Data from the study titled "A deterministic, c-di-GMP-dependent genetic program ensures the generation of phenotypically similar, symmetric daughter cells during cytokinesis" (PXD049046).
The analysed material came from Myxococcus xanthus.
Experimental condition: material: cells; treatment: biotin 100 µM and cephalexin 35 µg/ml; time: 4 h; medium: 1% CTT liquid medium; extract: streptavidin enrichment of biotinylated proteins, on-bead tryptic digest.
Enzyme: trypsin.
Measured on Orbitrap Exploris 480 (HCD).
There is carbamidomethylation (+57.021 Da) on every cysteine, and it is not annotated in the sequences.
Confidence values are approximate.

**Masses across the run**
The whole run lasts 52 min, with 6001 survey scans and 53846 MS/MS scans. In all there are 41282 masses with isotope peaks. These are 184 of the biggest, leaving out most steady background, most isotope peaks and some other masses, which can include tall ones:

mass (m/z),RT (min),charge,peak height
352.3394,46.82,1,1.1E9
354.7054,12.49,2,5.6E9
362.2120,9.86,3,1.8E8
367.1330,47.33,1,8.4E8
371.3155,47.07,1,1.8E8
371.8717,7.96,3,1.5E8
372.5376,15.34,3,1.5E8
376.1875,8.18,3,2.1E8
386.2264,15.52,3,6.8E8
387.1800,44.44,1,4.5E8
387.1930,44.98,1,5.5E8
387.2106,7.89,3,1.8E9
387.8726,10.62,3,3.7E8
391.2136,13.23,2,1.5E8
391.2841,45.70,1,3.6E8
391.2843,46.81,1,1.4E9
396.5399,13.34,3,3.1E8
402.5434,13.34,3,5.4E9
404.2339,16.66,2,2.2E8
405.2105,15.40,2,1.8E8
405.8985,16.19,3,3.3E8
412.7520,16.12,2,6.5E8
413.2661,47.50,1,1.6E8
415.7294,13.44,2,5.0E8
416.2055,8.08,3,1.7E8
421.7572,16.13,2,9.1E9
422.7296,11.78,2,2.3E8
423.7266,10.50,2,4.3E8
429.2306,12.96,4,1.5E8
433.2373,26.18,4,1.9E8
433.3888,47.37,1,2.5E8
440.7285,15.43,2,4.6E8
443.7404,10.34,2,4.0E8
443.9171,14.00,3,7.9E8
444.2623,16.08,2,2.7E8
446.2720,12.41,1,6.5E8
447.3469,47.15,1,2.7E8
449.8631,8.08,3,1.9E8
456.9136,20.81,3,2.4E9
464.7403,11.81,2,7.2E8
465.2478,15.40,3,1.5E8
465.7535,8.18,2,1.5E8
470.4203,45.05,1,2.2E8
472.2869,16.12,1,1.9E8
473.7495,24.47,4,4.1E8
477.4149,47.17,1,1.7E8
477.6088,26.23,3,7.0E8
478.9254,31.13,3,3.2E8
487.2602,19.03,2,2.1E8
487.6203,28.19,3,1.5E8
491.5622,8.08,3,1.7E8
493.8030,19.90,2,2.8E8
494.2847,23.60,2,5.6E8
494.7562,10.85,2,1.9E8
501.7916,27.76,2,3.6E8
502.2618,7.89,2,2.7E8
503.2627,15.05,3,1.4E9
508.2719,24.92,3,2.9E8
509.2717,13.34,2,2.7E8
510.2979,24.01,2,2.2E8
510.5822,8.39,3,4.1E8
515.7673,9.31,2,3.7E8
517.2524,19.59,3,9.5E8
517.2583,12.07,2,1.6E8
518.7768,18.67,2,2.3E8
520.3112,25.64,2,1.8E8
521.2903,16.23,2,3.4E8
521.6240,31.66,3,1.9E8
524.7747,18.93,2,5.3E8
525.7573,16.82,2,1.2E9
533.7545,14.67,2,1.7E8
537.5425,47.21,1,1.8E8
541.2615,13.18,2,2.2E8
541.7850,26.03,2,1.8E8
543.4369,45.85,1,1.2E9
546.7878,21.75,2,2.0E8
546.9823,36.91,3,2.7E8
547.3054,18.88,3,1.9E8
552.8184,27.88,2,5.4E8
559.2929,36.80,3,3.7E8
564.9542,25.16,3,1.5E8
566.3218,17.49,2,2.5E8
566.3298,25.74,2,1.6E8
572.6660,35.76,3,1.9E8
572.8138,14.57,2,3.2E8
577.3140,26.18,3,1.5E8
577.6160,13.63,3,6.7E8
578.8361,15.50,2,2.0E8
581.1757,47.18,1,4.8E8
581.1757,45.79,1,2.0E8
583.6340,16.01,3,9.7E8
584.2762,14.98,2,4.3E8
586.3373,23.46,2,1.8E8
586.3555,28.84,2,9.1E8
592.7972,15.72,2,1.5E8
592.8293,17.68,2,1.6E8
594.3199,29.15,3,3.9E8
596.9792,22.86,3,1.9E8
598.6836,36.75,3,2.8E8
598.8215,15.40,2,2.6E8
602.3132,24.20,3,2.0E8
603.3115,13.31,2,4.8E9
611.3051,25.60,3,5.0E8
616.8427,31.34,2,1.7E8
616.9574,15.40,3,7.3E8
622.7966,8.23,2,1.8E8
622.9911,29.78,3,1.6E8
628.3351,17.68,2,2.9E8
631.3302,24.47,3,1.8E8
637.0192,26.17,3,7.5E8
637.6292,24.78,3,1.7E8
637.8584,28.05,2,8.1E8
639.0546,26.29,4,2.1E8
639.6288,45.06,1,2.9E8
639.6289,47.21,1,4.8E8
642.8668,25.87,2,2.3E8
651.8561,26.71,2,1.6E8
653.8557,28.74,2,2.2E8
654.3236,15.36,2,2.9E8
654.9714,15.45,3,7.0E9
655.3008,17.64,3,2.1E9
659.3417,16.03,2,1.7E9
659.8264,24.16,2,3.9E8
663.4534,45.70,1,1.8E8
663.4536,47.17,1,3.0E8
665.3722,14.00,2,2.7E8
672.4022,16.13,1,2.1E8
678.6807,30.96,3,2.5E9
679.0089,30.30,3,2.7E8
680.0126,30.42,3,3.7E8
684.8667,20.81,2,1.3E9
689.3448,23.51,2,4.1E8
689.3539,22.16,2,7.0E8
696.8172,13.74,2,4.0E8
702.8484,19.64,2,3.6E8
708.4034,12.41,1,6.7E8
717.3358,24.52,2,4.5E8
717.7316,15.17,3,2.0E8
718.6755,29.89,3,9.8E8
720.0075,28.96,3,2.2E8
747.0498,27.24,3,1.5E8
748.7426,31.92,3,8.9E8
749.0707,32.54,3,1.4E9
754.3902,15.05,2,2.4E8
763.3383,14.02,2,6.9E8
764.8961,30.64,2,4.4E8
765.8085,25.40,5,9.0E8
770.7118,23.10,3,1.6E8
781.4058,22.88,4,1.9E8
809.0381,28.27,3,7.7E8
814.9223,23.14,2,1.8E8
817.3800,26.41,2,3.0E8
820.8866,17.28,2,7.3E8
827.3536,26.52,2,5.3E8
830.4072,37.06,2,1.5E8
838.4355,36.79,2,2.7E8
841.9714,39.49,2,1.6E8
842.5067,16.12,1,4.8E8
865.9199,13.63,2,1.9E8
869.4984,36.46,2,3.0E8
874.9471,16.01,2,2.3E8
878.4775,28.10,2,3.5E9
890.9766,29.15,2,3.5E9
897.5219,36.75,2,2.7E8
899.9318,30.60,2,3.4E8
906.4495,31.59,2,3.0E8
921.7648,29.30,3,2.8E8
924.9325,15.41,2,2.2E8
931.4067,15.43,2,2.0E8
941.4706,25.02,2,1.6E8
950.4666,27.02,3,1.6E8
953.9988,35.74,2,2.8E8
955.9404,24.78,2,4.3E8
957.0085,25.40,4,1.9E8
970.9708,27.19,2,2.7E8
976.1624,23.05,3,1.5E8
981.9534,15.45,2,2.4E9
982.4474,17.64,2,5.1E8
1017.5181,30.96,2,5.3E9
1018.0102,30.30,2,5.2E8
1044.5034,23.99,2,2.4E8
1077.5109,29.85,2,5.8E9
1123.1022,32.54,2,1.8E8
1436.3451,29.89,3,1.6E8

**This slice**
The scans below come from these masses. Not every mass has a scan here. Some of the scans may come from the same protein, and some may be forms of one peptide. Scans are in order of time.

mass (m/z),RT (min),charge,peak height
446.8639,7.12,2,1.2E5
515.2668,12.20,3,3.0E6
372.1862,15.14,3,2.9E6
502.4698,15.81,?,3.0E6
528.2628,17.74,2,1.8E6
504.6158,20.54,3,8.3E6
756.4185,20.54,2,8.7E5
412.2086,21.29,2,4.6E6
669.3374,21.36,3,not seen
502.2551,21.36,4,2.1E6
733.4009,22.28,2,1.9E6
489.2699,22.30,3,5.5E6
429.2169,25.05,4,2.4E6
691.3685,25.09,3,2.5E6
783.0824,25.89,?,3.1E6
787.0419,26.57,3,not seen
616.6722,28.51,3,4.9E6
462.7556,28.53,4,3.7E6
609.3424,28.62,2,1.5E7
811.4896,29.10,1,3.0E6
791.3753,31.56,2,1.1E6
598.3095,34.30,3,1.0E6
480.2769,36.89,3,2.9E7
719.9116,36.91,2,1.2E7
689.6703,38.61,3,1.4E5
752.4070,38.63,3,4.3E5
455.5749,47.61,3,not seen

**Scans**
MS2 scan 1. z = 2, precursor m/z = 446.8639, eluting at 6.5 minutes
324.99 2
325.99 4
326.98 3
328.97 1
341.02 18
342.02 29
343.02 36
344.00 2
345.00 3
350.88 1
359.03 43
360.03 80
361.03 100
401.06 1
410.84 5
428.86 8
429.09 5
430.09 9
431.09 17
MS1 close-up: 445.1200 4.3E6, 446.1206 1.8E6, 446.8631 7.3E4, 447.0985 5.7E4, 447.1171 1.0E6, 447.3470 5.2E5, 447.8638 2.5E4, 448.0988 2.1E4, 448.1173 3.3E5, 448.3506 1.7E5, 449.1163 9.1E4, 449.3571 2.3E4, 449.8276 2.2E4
Match: no peptide assigned

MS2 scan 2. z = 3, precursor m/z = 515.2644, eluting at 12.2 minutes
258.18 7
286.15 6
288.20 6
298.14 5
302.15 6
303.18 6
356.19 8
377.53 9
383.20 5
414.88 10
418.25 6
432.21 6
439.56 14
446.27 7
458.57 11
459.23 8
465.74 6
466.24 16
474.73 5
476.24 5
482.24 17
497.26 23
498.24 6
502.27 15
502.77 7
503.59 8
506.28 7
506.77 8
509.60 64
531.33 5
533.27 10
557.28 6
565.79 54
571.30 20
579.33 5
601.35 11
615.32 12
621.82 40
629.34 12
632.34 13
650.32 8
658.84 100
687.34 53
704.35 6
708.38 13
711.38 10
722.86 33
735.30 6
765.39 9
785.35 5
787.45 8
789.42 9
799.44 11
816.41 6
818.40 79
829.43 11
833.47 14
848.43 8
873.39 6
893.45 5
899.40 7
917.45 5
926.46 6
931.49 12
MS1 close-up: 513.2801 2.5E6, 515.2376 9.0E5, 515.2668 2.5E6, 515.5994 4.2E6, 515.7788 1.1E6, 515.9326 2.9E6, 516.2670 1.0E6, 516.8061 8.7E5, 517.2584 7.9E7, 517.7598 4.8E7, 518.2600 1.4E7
Match: VAMTHRPGGVYEAR
Probability: 0.90
Labelled peaks: 848.43 y8, 502.77 y9++, 571.30 y10++, 621.82 y11++, 414.88 y11+++, 687.34 y12++, 458.57 y12+++, 722.86 y13++, 482.24 y13+++, 302.15 b3

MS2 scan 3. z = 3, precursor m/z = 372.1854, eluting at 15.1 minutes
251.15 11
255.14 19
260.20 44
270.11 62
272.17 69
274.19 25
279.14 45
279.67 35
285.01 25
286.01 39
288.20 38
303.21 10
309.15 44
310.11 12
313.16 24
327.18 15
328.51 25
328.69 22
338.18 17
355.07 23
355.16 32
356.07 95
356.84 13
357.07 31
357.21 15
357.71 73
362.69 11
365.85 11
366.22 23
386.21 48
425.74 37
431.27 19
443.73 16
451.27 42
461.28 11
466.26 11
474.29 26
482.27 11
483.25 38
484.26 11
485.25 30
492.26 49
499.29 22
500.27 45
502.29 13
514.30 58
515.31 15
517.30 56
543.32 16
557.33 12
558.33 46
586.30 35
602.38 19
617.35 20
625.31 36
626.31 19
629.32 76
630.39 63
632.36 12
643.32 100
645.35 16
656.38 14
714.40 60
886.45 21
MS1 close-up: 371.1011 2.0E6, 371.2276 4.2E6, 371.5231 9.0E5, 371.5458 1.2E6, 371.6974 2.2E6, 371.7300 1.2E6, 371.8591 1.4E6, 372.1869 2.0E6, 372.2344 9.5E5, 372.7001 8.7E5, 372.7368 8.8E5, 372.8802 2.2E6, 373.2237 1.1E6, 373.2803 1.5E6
Match: MPGDPWQKR
Probability: 0.99
Labelled peaks: 303.21 y2, 431.27 y3, 617.35 y4, 714.40 y5, 357.71 y5++, 886.45 y7, 443.73 y7++, 492.26 y8++, 328.51 y8+++, 483.25 y8-H2O++

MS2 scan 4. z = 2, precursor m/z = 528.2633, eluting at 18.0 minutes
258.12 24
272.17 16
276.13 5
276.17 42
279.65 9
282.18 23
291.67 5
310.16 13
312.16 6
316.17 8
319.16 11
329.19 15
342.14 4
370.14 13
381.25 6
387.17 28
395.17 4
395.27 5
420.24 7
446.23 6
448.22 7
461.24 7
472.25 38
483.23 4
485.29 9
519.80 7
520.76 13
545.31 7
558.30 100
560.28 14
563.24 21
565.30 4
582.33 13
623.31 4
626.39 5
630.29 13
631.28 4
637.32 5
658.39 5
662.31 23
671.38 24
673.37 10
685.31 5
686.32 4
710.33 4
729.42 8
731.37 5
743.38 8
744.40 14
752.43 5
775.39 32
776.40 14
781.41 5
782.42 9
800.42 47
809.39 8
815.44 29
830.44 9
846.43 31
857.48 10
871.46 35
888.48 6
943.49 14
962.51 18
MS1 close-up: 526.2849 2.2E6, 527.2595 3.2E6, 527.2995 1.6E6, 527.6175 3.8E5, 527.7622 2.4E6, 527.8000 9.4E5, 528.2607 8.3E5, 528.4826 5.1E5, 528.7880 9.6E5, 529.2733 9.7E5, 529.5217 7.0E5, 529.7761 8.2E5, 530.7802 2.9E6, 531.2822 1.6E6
Match: no confident match

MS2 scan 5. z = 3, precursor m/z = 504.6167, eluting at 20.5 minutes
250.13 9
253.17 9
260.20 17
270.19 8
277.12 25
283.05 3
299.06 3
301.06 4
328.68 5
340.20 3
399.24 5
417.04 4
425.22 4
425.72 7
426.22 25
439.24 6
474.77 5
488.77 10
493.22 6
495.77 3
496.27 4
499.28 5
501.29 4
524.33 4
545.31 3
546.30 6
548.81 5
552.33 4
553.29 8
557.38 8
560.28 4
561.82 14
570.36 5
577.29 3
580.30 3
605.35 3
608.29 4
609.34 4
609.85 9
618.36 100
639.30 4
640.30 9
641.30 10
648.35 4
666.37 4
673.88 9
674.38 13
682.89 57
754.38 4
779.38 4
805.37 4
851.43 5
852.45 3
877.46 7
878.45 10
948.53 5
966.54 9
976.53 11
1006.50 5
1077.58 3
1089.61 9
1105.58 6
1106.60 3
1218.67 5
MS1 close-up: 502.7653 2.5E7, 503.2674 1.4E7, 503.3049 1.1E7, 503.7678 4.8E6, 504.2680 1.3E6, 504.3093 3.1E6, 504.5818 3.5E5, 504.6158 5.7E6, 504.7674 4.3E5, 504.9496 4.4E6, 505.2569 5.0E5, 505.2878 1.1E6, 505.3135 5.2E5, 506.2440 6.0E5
Match: FEIRPGQGGPNVLK
Probability: 0.99
Labelled peaks: 260.20 y2, 570.36 y5, 966.54 y10, 561.82 y11++, 618.36 y12++, 682.89 y13++, 277.12 b2, 546.30 b4, 577.29 b11++, 852.45 y9-NH3, 609.85 y12-NH3++, 673.88 y13-H2O++, 674.38 y13-NH3++, 270.19 internal-IR, 439.24 internal-RPGQ

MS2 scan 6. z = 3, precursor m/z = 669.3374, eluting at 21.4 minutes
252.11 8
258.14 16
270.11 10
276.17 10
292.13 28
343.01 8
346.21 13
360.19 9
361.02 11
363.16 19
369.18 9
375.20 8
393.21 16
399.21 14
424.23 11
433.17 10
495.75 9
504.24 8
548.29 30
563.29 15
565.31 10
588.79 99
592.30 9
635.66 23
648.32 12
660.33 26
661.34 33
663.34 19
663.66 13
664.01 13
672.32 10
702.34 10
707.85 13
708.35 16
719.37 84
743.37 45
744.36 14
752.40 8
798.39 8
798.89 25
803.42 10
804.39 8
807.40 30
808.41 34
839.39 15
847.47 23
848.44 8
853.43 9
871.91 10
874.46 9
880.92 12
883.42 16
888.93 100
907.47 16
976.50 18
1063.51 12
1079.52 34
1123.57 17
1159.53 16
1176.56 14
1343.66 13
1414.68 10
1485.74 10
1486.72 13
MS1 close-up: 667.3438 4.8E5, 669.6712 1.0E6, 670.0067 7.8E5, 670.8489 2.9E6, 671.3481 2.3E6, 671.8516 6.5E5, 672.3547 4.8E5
Match: TKYQAAGYFEKPFEAQK
Probability: 0.99
Labelled peaks: 346.21 y3, 719.37 y6, 360.19 y6++, 847.47 y7, 424.23 y7++, 976.50 y8, 1123.57 y9, 1343.66 y11, 672.32 y11++, 1414.68 y12, 707.85 y12++, 1485.74 y13, 743.37 y13++, 807.40 y14++, 888.93 y15++, 635.66 y16+++, 393.21 b3, 592.30 b5, 663.34 b6, 883.42 b8, 1159.53 b10, 258.14 y2-NH3, 702.34 y6-NH3, 798.39 y14-H2O++, 798.89 y14-NH3++, 375.20 b3-H2O, 504.24 b4-NH3, 663.66 precursor-NH3+++, 363.16 internal-YQA

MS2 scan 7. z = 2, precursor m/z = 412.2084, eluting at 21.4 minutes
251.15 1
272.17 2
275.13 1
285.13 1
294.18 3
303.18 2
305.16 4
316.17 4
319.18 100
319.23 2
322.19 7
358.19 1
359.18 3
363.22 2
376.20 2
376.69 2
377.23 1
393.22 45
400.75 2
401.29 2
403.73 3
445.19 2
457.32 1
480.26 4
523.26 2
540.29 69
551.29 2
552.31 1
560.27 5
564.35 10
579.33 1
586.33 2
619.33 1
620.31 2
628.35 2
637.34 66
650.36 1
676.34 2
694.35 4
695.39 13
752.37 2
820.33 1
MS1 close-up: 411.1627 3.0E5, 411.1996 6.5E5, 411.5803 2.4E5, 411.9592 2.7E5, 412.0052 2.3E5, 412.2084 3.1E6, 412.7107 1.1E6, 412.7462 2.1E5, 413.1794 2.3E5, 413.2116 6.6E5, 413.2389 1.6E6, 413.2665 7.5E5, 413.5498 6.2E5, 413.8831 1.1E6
Match: ADPFAFR
Probability: 0.99
Labelled peaks: 322.19 y2, 393.22 y3, 540.29 y4, 637.34 y5, 319.18 y5++, 752.37 y6, 376.69 y6++, 305.16 y2-NH3, 376.20 y3-NH3, 523.26 y4-NH3, 316.17 internal-PFA

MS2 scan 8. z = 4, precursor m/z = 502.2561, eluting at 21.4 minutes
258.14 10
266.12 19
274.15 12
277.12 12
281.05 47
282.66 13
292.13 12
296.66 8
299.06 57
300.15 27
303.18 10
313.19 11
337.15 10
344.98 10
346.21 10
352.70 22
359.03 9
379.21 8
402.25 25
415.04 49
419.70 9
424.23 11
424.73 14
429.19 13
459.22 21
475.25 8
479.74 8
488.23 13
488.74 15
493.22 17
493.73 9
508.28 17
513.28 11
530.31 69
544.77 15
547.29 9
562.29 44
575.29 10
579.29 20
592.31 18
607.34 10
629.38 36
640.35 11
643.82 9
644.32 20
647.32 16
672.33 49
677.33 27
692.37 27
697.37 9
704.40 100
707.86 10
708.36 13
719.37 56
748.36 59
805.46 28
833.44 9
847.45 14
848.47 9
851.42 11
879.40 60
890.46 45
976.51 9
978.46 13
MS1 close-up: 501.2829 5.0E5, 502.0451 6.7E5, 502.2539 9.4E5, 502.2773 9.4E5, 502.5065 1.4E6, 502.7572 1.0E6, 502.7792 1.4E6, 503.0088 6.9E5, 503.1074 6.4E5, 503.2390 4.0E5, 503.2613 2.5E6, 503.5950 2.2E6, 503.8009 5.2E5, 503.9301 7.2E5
The same neutral mass as scan 6, in a different charge state and at about the same time. Recurring here: scan 6's b5, y3, y6, y7, y7++, y8, y11++ and y12++.
Match: TKYQAAGYFEKPFEAQK
Probability: 0.99
Labelled peaks: 346.21 y3, 475.25 y4, 719.37 y6, 847.45 y7, 424.23 y7++, 976.51 y8, 562.29 y9++, 643.82 y10++, 672.33 y11++, 707.86 y12++, 592.31 b5, 296.66 b5++, 644.32 b11++, 258.14 y2-NH3, 575.29 b5-NH3, 292.13 internal-AGY, 708.36 y12++ isotope
Another precursor seems to contribute: LGEPVFDVK, 2+, precursor 502.28. Ions: 300.15 b3, 508.28 y4, 607.34 y5, 704.40 y6, 833.44 y7, 890.46 y8

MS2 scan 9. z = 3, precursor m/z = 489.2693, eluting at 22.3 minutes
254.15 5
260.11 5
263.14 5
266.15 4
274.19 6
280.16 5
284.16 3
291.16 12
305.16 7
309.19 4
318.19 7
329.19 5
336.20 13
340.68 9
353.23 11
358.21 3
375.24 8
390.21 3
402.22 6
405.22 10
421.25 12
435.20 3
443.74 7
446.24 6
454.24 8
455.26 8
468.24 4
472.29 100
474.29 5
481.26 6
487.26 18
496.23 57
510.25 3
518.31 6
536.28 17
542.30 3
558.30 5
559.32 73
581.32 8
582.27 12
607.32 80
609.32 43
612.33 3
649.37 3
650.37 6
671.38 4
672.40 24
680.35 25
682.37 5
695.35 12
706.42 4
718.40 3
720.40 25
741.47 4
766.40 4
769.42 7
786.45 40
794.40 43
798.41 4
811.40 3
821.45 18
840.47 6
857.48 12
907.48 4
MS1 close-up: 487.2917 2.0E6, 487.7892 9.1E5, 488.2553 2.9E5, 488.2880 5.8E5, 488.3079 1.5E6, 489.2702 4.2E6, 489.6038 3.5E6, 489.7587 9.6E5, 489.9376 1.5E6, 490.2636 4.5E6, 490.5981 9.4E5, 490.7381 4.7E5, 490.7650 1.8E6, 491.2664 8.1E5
Match: HVVCIANLSPTVR
Probability: 0.99
Labelled peaks: 274.19 y2, 375.24 y3, 472.29 y4, 559.32 y5, 280.16 y5++, 672.40 y6, 786.45 y7, 857.48 y8, 336.20 b3, 496.23 b4, 609.32 b5, 305.16 b5++, 680.35 b6, 340.68 b6++, 794.40 b7, 907.48 b8, 454.24 b8++, 358.21 y3-NH3, 455.26 y4-NH3, 542.30 y5-NH3, 769.42 y7-NH3, 840.47 y8-NH3, 318.19 b3-H2O, 468.24 a4, 766.40 a7, 260.11 internal-VC
Another precursor seems to contribute: GTTIADFVR, 2+, precursor 490.26. Ions: 421.25 y3, 536.28 y4, 607.32 y5, 720.40 y6, 821.45 y7

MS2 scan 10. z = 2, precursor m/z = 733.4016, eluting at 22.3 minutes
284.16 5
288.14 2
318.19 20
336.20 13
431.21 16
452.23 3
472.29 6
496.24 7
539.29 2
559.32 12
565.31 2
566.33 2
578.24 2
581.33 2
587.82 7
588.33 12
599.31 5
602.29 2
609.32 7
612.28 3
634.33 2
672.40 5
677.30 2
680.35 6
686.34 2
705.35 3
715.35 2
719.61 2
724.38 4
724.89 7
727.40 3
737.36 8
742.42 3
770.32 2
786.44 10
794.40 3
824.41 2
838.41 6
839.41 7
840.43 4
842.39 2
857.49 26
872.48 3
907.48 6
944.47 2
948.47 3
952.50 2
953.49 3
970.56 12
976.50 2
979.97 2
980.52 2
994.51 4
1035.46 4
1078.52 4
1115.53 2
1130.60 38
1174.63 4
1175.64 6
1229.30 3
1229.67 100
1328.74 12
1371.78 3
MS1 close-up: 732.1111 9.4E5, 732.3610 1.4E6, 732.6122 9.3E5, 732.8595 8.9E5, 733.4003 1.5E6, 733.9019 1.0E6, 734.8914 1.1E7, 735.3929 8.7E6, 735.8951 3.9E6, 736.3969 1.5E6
The same neutral mass as scan 9, in a different charge state and at about the same time. Shared peaks include that scan's b6, b7, b8, y4, y5, y6, y7 and y8.
Match: HVVCIANLSPTVR
Probability: 0.99
Labelled peaks: 472.29 y4, 559.32 y5, 672.40 y6, 786.44 y7, 857.49 y8, 970.56 y9, 1130.60 y10, 1229.67 y11, 1328.74 y12, 336.20 b3, 496.24 b4, 609.32 b5, 680.35 b6, 794.40 b7, 907.48 b8, 994.51 b9, 318.19 b3-H2O, 976.50 b9-H2O, 724.89 precursor-NH3++

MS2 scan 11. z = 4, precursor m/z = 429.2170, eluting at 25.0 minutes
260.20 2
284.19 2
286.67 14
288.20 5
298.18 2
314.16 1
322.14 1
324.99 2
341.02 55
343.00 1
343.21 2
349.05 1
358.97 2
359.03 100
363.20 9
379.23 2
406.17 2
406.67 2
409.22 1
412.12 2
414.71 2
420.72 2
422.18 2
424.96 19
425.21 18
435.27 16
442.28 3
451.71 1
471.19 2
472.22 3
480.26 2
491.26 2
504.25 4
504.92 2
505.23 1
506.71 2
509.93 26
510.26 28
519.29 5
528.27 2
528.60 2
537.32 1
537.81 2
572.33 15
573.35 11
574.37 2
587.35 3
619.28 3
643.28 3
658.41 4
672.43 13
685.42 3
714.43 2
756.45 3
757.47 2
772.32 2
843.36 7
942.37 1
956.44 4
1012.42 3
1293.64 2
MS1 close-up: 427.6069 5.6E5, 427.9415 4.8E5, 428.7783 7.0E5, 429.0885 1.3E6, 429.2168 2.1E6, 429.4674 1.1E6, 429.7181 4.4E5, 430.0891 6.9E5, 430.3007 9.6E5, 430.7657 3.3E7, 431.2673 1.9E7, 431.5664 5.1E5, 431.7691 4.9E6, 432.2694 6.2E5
Match: WGGRENEEAIHFLR
Probability: 0.90
Labelled peaks: 288.20 y2, 435.27 y3, 572.33 y4, 286.67 y4++, 685.42 y5, 343.21 y5++, 756.45 y6, 509.93 y13+++, 406.67 b7-NH3++, 471.19 b8-NH3++, 1012.42 b9-NH3, 506.71 b9-NH3++, 424.96 precursor-NH3++++, 425.21 precursor-NH3++++ isotope, 510.26 y13+++ isotope

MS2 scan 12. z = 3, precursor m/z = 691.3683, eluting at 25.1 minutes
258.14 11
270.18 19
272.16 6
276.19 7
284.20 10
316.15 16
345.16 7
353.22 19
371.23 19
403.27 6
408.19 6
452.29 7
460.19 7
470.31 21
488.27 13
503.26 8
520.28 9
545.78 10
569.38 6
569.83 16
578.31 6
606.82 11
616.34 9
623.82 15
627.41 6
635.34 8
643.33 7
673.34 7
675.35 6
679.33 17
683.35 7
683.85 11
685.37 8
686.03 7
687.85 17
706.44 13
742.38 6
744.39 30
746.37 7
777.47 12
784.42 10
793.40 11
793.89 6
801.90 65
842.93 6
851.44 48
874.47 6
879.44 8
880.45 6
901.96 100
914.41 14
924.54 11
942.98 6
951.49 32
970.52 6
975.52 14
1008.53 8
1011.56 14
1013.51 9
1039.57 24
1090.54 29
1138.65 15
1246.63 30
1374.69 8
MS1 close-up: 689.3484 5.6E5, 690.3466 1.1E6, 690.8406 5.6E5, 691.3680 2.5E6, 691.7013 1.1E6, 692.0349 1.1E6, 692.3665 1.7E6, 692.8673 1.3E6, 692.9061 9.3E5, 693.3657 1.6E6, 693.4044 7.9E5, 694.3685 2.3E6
Match: GLVTVDLQGVDTKEEALER
Probability: 0.99
Labelled peaks: 746.37 y6, 874.47 y7, 975.52 y8, 1090.54 y9, 545.78 y9++, 1246.63 y11, 623.82 y11++, 1374.69 y12, 687.85 y12++, 744.39 y13++, 801.90 y14++, 851.44 y15++, 901.96 y16++, 951.49 y17++, 270.18 b3, 371.23 b4, 679.33 y12-NH3++, 842.93 y15-NH3++, 942.98 y17-NH3++, 353.22 b4-H2O, 452.29 b5-H2O, 685.37 precursor-H2O+++, 258.14 internal-KE, 316.15 internal-TVD
Another precursor seems to contribute: NMVDFAHVPVVR, 2+, precursor 692.36. Ions: 345.16 b3, 460.19 b4, 470.31 y4, 569.38 y5, 777.47 y7, 914.41 b8, 924.54 y8, 1039.57 y9

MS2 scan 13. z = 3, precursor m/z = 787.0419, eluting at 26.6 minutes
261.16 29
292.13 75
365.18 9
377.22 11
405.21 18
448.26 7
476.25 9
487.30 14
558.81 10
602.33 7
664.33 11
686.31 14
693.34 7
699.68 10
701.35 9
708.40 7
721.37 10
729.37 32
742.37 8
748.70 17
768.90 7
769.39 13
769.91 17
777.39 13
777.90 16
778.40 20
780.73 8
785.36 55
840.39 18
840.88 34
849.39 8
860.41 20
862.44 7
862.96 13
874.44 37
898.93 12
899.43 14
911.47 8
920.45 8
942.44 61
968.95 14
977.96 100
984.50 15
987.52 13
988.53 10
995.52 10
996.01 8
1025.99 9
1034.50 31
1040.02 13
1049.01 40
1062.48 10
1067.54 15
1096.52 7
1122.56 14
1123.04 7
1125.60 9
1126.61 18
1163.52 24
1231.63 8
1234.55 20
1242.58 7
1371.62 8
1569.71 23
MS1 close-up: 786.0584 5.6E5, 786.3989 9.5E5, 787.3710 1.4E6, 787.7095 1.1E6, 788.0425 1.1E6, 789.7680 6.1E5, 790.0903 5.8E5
Match: SGFIASVQPTHATSDMPWAEAR
Probability: 0.99
Labelled peaks: 729.37 y6, 365.18 y6++, 860.41 y7, 1062.48 y9, 1163.52 y10, 1234.55 y11, 1371.62 y12, 686.31 y12++, 1569.71 y14, 785.36 y14++, 849.39 y15++, 898.93 y16++, 942.44 y17++, 977.96 y18++, 1034.50 y19++, 292.13 b3, 405.21 b4, 476.25 b5, 840.39 y15-H2O++, 840.88 y15-NH3++, 968.95 y18-H2O++, 1025.99 y19-NH3++, 377.22 a4, 448.26 a5, 899.43 y16++ isotope
Another precursor seems to contribute: LFEQDWHAVDKISGQDQALR, 3+, precursor 786.06. Ions: 261.16 b2, 487.30 y4, 602.33 y5, 874.44 y8, 987.52 y9

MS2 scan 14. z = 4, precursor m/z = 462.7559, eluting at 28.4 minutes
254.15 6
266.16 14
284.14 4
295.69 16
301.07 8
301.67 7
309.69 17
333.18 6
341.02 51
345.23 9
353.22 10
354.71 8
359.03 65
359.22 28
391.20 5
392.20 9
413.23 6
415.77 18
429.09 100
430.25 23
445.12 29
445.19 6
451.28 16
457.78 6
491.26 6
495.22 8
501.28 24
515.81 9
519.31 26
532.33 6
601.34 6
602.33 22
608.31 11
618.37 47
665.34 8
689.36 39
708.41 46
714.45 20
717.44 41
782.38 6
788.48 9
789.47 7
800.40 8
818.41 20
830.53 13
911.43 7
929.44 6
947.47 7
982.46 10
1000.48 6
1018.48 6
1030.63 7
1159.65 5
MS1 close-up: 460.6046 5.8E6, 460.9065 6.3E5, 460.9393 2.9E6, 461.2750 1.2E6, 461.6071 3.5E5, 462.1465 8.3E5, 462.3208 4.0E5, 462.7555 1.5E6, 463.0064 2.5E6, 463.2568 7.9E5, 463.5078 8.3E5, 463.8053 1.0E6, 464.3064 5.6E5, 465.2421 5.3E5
Match: KHPGVVVIAEESTAWPK
Probability: 0.99
Labelled peaks: 430.25 y3, 501.28 y4, 602.33 y5, 301.67 y5++, 689.36 y6, 818.41 y7, 1018.48 y9, 266.16 b2, 519.31 b5, 618.37 b6, 309.69 b6++, 717.44 b7, 359.22 b7++, 830.53 b8, 415.77 b8++, 451.28 b9++, 515.81 b10++, 1159.65 b11, 800.40 y7-H2O, 929.44 y8-H2O, 1000.48 y9-H2O, 601.34 b6-NH3, 254.15 internal-PGV, 284.14 internal-WP

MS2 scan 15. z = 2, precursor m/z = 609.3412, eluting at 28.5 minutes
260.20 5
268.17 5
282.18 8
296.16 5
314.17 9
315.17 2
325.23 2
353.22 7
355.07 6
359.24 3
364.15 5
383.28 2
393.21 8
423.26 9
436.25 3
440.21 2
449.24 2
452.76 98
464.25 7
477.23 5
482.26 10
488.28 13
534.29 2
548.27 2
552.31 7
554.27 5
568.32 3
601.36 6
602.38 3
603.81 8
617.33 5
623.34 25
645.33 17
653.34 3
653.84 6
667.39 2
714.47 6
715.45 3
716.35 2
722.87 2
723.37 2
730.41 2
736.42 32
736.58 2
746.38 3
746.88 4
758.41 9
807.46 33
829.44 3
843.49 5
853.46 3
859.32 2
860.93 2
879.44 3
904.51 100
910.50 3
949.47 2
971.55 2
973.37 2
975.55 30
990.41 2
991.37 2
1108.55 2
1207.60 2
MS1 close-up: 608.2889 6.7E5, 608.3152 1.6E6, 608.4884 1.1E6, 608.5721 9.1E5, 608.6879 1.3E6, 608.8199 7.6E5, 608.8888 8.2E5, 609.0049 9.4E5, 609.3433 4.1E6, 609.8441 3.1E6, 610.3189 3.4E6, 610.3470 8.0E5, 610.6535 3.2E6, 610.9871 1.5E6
Match: ELAPALAEYIK
Probability: 0.99
Labelled peaks: 260.20 y2, 423.26 y3, 552.31 y4, 623.34 y5, 736.42 y6, 807.46 y7, 904.51 y8, 452.76 y8++, 975.55 y9, 488.28 y9++, 314.17 b3, 482.26 b5, 534.29 y4-H2O, 296.16 b3-H2O, 393.21 b4-H2O, 464.25 b5-H2O, 282.18 internal-LAP, 353.22 internal-LAPA, 364.15 internal-AEY, 645.33 internal-PALAEY

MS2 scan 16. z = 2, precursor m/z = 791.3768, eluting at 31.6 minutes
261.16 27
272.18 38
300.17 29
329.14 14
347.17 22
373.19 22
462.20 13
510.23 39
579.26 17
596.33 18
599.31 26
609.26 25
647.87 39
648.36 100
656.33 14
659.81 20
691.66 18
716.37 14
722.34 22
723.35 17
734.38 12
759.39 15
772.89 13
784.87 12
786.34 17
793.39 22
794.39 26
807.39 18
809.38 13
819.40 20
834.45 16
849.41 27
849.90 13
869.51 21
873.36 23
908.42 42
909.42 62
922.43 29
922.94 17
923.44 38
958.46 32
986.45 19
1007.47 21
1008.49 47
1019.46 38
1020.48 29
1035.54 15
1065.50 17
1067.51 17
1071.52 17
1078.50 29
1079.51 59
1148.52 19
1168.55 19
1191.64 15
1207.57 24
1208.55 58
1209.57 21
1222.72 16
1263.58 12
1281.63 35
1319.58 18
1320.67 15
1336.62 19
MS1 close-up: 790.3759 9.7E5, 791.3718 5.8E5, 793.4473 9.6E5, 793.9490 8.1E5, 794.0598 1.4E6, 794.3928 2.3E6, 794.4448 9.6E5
Match: not identified

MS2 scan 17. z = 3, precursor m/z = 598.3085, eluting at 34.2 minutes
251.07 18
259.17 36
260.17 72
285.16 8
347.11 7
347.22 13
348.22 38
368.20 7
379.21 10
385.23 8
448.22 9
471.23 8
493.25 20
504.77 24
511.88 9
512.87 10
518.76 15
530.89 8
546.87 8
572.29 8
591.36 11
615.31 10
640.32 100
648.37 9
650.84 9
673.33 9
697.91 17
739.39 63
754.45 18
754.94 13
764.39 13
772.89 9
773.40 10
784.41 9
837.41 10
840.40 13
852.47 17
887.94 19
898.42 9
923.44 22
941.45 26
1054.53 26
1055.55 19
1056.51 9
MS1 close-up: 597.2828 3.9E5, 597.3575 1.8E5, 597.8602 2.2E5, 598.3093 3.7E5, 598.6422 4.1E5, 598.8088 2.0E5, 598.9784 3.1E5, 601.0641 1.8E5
Match: KGAQPDWGTLVFNFGR
Probability: 0.90
Labelled peaks: 379.21 y3, 493.25 y4, 640.32 y5, 739.39 y6, 852.47 y7, 840.40 b8, 941.45 b9, 471.23 b9++, 1054.53 b10, 650.84 b12++, 368.20 b4-NH3, 923.44 b9-H2O, 518.76 b10-H2O++, 772.89 b14-NH3++

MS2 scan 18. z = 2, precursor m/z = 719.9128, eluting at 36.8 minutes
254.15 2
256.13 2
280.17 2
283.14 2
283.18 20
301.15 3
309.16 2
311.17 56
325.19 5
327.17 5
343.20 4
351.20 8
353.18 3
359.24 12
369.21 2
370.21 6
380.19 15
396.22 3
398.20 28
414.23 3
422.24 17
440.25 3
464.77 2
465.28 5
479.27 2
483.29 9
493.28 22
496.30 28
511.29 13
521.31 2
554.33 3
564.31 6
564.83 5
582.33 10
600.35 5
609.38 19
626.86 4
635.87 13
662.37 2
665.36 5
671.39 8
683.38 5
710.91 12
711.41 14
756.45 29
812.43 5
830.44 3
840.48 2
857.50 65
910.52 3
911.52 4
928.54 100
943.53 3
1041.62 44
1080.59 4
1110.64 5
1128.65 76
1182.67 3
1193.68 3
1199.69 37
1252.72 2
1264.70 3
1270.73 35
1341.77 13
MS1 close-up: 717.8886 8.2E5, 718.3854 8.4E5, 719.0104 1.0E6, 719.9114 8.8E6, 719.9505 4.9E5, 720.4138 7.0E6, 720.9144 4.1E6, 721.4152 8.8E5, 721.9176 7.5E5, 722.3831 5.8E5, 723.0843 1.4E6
Match: GISGVPAEGQVRIR
Probability: 0.75
Other possibilities: other (prob. 0.25)
Labelled peaks: 857.50 y7, 928.54 y8, 464.77 y8++, 414.23 b5, 511.29 b6, 582.33 b7, 1264.70 b13, 910.52 y8-H2O, 396.22 b5-H2O, 493.28 b6-H2O, 564.31 b7-H2O, 483.29 a6, 554.33 a7, 710.91 precursor-H2O++, 254.15 internal-GVP, 325.19 internal-GVPA, 711.41 precursor-H2O++ isotope

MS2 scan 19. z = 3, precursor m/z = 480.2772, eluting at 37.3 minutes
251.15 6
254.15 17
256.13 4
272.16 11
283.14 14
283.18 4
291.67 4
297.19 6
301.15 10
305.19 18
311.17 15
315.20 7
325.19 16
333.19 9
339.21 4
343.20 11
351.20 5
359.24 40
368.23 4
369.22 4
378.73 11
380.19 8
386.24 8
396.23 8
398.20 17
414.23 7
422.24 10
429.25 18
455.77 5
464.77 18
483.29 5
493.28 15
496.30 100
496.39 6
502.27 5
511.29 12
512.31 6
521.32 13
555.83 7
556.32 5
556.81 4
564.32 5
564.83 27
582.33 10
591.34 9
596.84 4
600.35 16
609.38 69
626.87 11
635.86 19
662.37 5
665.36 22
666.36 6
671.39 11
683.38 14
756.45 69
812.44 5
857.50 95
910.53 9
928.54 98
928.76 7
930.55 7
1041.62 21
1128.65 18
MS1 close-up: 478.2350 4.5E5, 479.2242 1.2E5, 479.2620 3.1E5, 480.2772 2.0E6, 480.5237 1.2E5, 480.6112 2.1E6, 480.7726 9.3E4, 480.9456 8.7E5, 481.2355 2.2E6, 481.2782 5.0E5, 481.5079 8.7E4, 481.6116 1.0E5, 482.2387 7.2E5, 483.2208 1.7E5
Match: GISGVPAEGQVRIR
Probability: 0.85
Other possibilities: other (prob. 0.15)
Labelled peaks: 857.50 y7, 429.25 y7++, 928.54 y8, 464.77 y8++, 591.34 y11++, 414.23 b5, 511.29 b6, 582.33 b7, 910.53 y8-H2O, 455.77 y8-H2O++, 396.23 b5-H2O, 493.28 b6-H2O, 564.32 b7-H2O, 386.24 a5, 483.29 a6, 254.15 internal-GVP, 325.19 internal-GVPA

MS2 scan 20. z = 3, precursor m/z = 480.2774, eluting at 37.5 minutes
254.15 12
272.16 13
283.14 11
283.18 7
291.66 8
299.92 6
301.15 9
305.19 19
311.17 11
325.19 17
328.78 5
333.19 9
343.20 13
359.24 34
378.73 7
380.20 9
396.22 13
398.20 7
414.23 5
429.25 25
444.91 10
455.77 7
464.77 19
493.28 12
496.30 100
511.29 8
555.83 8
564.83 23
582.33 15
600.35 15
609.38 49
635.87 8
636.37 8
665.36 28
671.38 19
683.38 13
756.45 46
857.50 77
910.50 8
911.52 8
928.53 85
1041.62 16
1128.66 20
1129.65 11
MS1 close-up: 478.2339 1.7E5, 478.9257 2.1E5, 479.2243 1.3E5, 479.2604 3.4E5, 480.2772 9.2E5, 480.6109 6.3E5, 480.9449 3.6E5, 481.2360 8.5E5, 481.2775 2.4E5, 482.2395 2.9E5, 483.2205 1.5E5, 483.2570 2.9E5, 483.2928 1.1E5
The same precursor as scan 19 and at about the same time. Shared peaks include that scan's b6, b7, y7, y7++, y8 and y8++.
Match: GISGVPAEGQVRIR
Probability: 0.60
Other possibilities: other (prob. 0.40)
Labelled peaks: 857.50 y7, 429.25 y7++, 928.53 y8, 464.77 y8++, 511.29 b6, 582.33 b7, 455.77 y8-H2O++, 396.22 b5-H2O, 493.28 b6-H2O, 254.15 internal-GVP, 325.19 internal-GVPA

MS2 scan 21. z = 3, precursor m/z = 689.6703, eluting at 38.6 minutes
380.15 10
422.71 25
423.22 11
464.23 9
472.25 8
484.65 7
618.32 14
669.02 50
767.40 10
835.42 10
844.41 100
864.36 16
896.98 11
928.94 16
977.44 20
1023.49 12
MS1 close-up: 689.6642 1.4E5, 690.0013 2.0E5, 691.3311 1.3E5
Match: M[Oxidation]GSSGIWELFVPEVGEGTR
Probability: 0.90
Labelled peaks: 618.32 y6, 844.41 y8, 422.71 y8++, 472.25 y9++, 864.36 b8, 977.44 b9

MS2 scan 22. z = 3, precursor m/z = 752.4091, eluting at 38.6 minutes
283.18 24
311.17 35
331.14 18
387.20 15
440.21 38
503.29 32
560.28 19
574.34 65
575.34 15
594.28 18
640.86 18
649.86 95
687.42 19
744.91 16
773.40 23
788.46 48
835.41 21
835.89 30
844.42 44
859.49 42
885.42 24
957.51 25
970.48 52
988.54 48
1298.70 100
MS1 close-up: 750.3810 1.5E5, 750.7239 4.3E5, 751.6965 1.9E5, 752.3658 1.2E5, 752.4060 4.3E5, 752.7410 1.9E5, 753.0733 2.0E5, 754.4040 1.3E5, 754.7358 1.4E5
Match: VVESVMQAIPGGVEATLANTLR
Probability: 0.90
Labelled peaks: 503.29 y4, 687.42 y6, 788.46 y7, 859.49 y8, 988.54 y9, 1298.70 y13, 649.86 y13++, 773.40 b7, 844.42 b8, 957.51 b9, 640.86 y13-H2O++, 311.17 internal-PGGV, 440.21 internal-PGGVE

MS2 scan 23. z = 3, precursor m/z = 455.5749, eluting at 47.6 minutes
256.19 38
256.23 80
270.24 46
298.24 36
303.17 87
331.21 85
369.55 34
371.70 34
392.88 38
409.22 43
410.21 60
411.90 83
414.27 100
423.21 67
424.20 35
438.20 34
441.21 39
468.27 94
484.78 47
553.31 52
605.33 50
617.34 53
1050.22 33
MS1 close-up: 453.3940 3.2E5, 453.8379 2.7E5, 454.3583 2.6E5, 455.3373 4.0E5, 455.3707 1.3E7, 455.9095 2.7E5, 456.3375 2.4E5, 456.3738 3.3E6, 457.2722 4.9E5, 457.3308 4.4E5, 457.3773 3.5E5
Match: MGAHLLHHHGVR
Probability: 0.99
Labelled peaks: 331.21 y3, 468.27 y4, 605.33 y5, 303.17 y5++, 371.70 y6++, 484.78 y8++, 553.31 y9++, 617.34 y11++, 411.90 y11+++

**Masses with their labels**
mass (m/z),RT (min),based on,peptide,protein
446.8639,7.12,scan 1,unassigned,-
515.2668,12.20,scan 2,VAMTHRPGGVYEAR,glgB
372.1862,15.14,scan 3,MPGDPWQKR,glgB
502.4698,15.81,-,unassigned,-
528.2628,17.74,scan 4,unassigned,-
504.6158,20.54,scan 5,FEIRPGQGGPNVLK,glgB
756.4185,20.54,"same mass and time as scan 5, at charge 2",FEIRPGQGGPNVLK,glgB
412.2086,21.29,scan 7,ADPFAFR,glgB
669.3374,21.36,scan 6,TKYQAAGYFEKPFEAQK,Two-component system response regulator (A0AAE6G5T9)
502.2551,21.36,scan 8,TKYQAAGYFEKPFEAQK,Two-component system response regulator (A0AAE6G5T9)
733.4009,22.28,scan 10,HVVCIANLSPTVR,glgB
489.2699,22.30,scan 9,HVVCIANLSPTVR,glgB
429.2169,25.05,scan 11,WGGRENEEAIHFLR,glgB
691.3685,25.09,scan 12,GLVTVDLQGVDTKEEALER,Lipoprotein (Q1DEJ6)
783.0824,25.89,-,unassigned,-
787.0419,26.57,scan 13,SGFIASVQPTHATSDMPWAEAR,Lipoprotein (Q1DEJ6)
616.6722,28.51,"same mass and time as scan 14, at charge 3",KHPGVVVIAEESTAWPK,glgB
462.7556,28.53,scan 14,KHPGVVVIAEESTAWPK,glgB
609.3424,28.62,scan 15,ELAPALAEYIK,glgB
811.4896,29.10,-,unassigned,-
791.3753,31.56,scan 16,unassigned,-
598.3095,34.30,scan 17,KGAQPDWGTLVFNFGR,glgB
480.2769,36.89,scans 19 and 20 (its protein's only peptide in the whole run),GISGVPAEGQVRIR,Thiol oxidoreductase (A0AAE6G8Z8) (rests on one peptide)
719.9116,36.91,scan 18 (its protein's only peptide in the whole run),GISGVPAEGQVRIR (uncertain),"Thiol oxidoreductase (A0AAE6G8Z8), if the peptide is right (rests on one peptide)"
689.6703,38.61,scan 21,M[Oxidation]GSSGIWELFVPEVGEGTR,glgB
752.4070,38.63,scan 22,VVESVMQAIPGGVEATLANTLR,atpH
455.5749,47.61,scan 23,MGAHLLHHHGVR,glgB

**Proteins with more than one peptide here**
- Scans 2, 3, 5, 7, 9, 10, 11, 14, 15, 17, 21 and 23: 11 peptides of 1,4-alpha-glucan branching enzyme GlgB (glgB, Q1D654). These scans cover residues 60-73, 127-138, 171-189, 192-212, 276-286, 373-388, 436-449, 458-474, 548-556 and 658-670 of its 734 residues.
- Scans 12 and 13: 2 peptides of Lipoprotein (MXAN_0659, Q1DEJ6). These scans cover residues 143-161 and 447-468 of its 600 residues.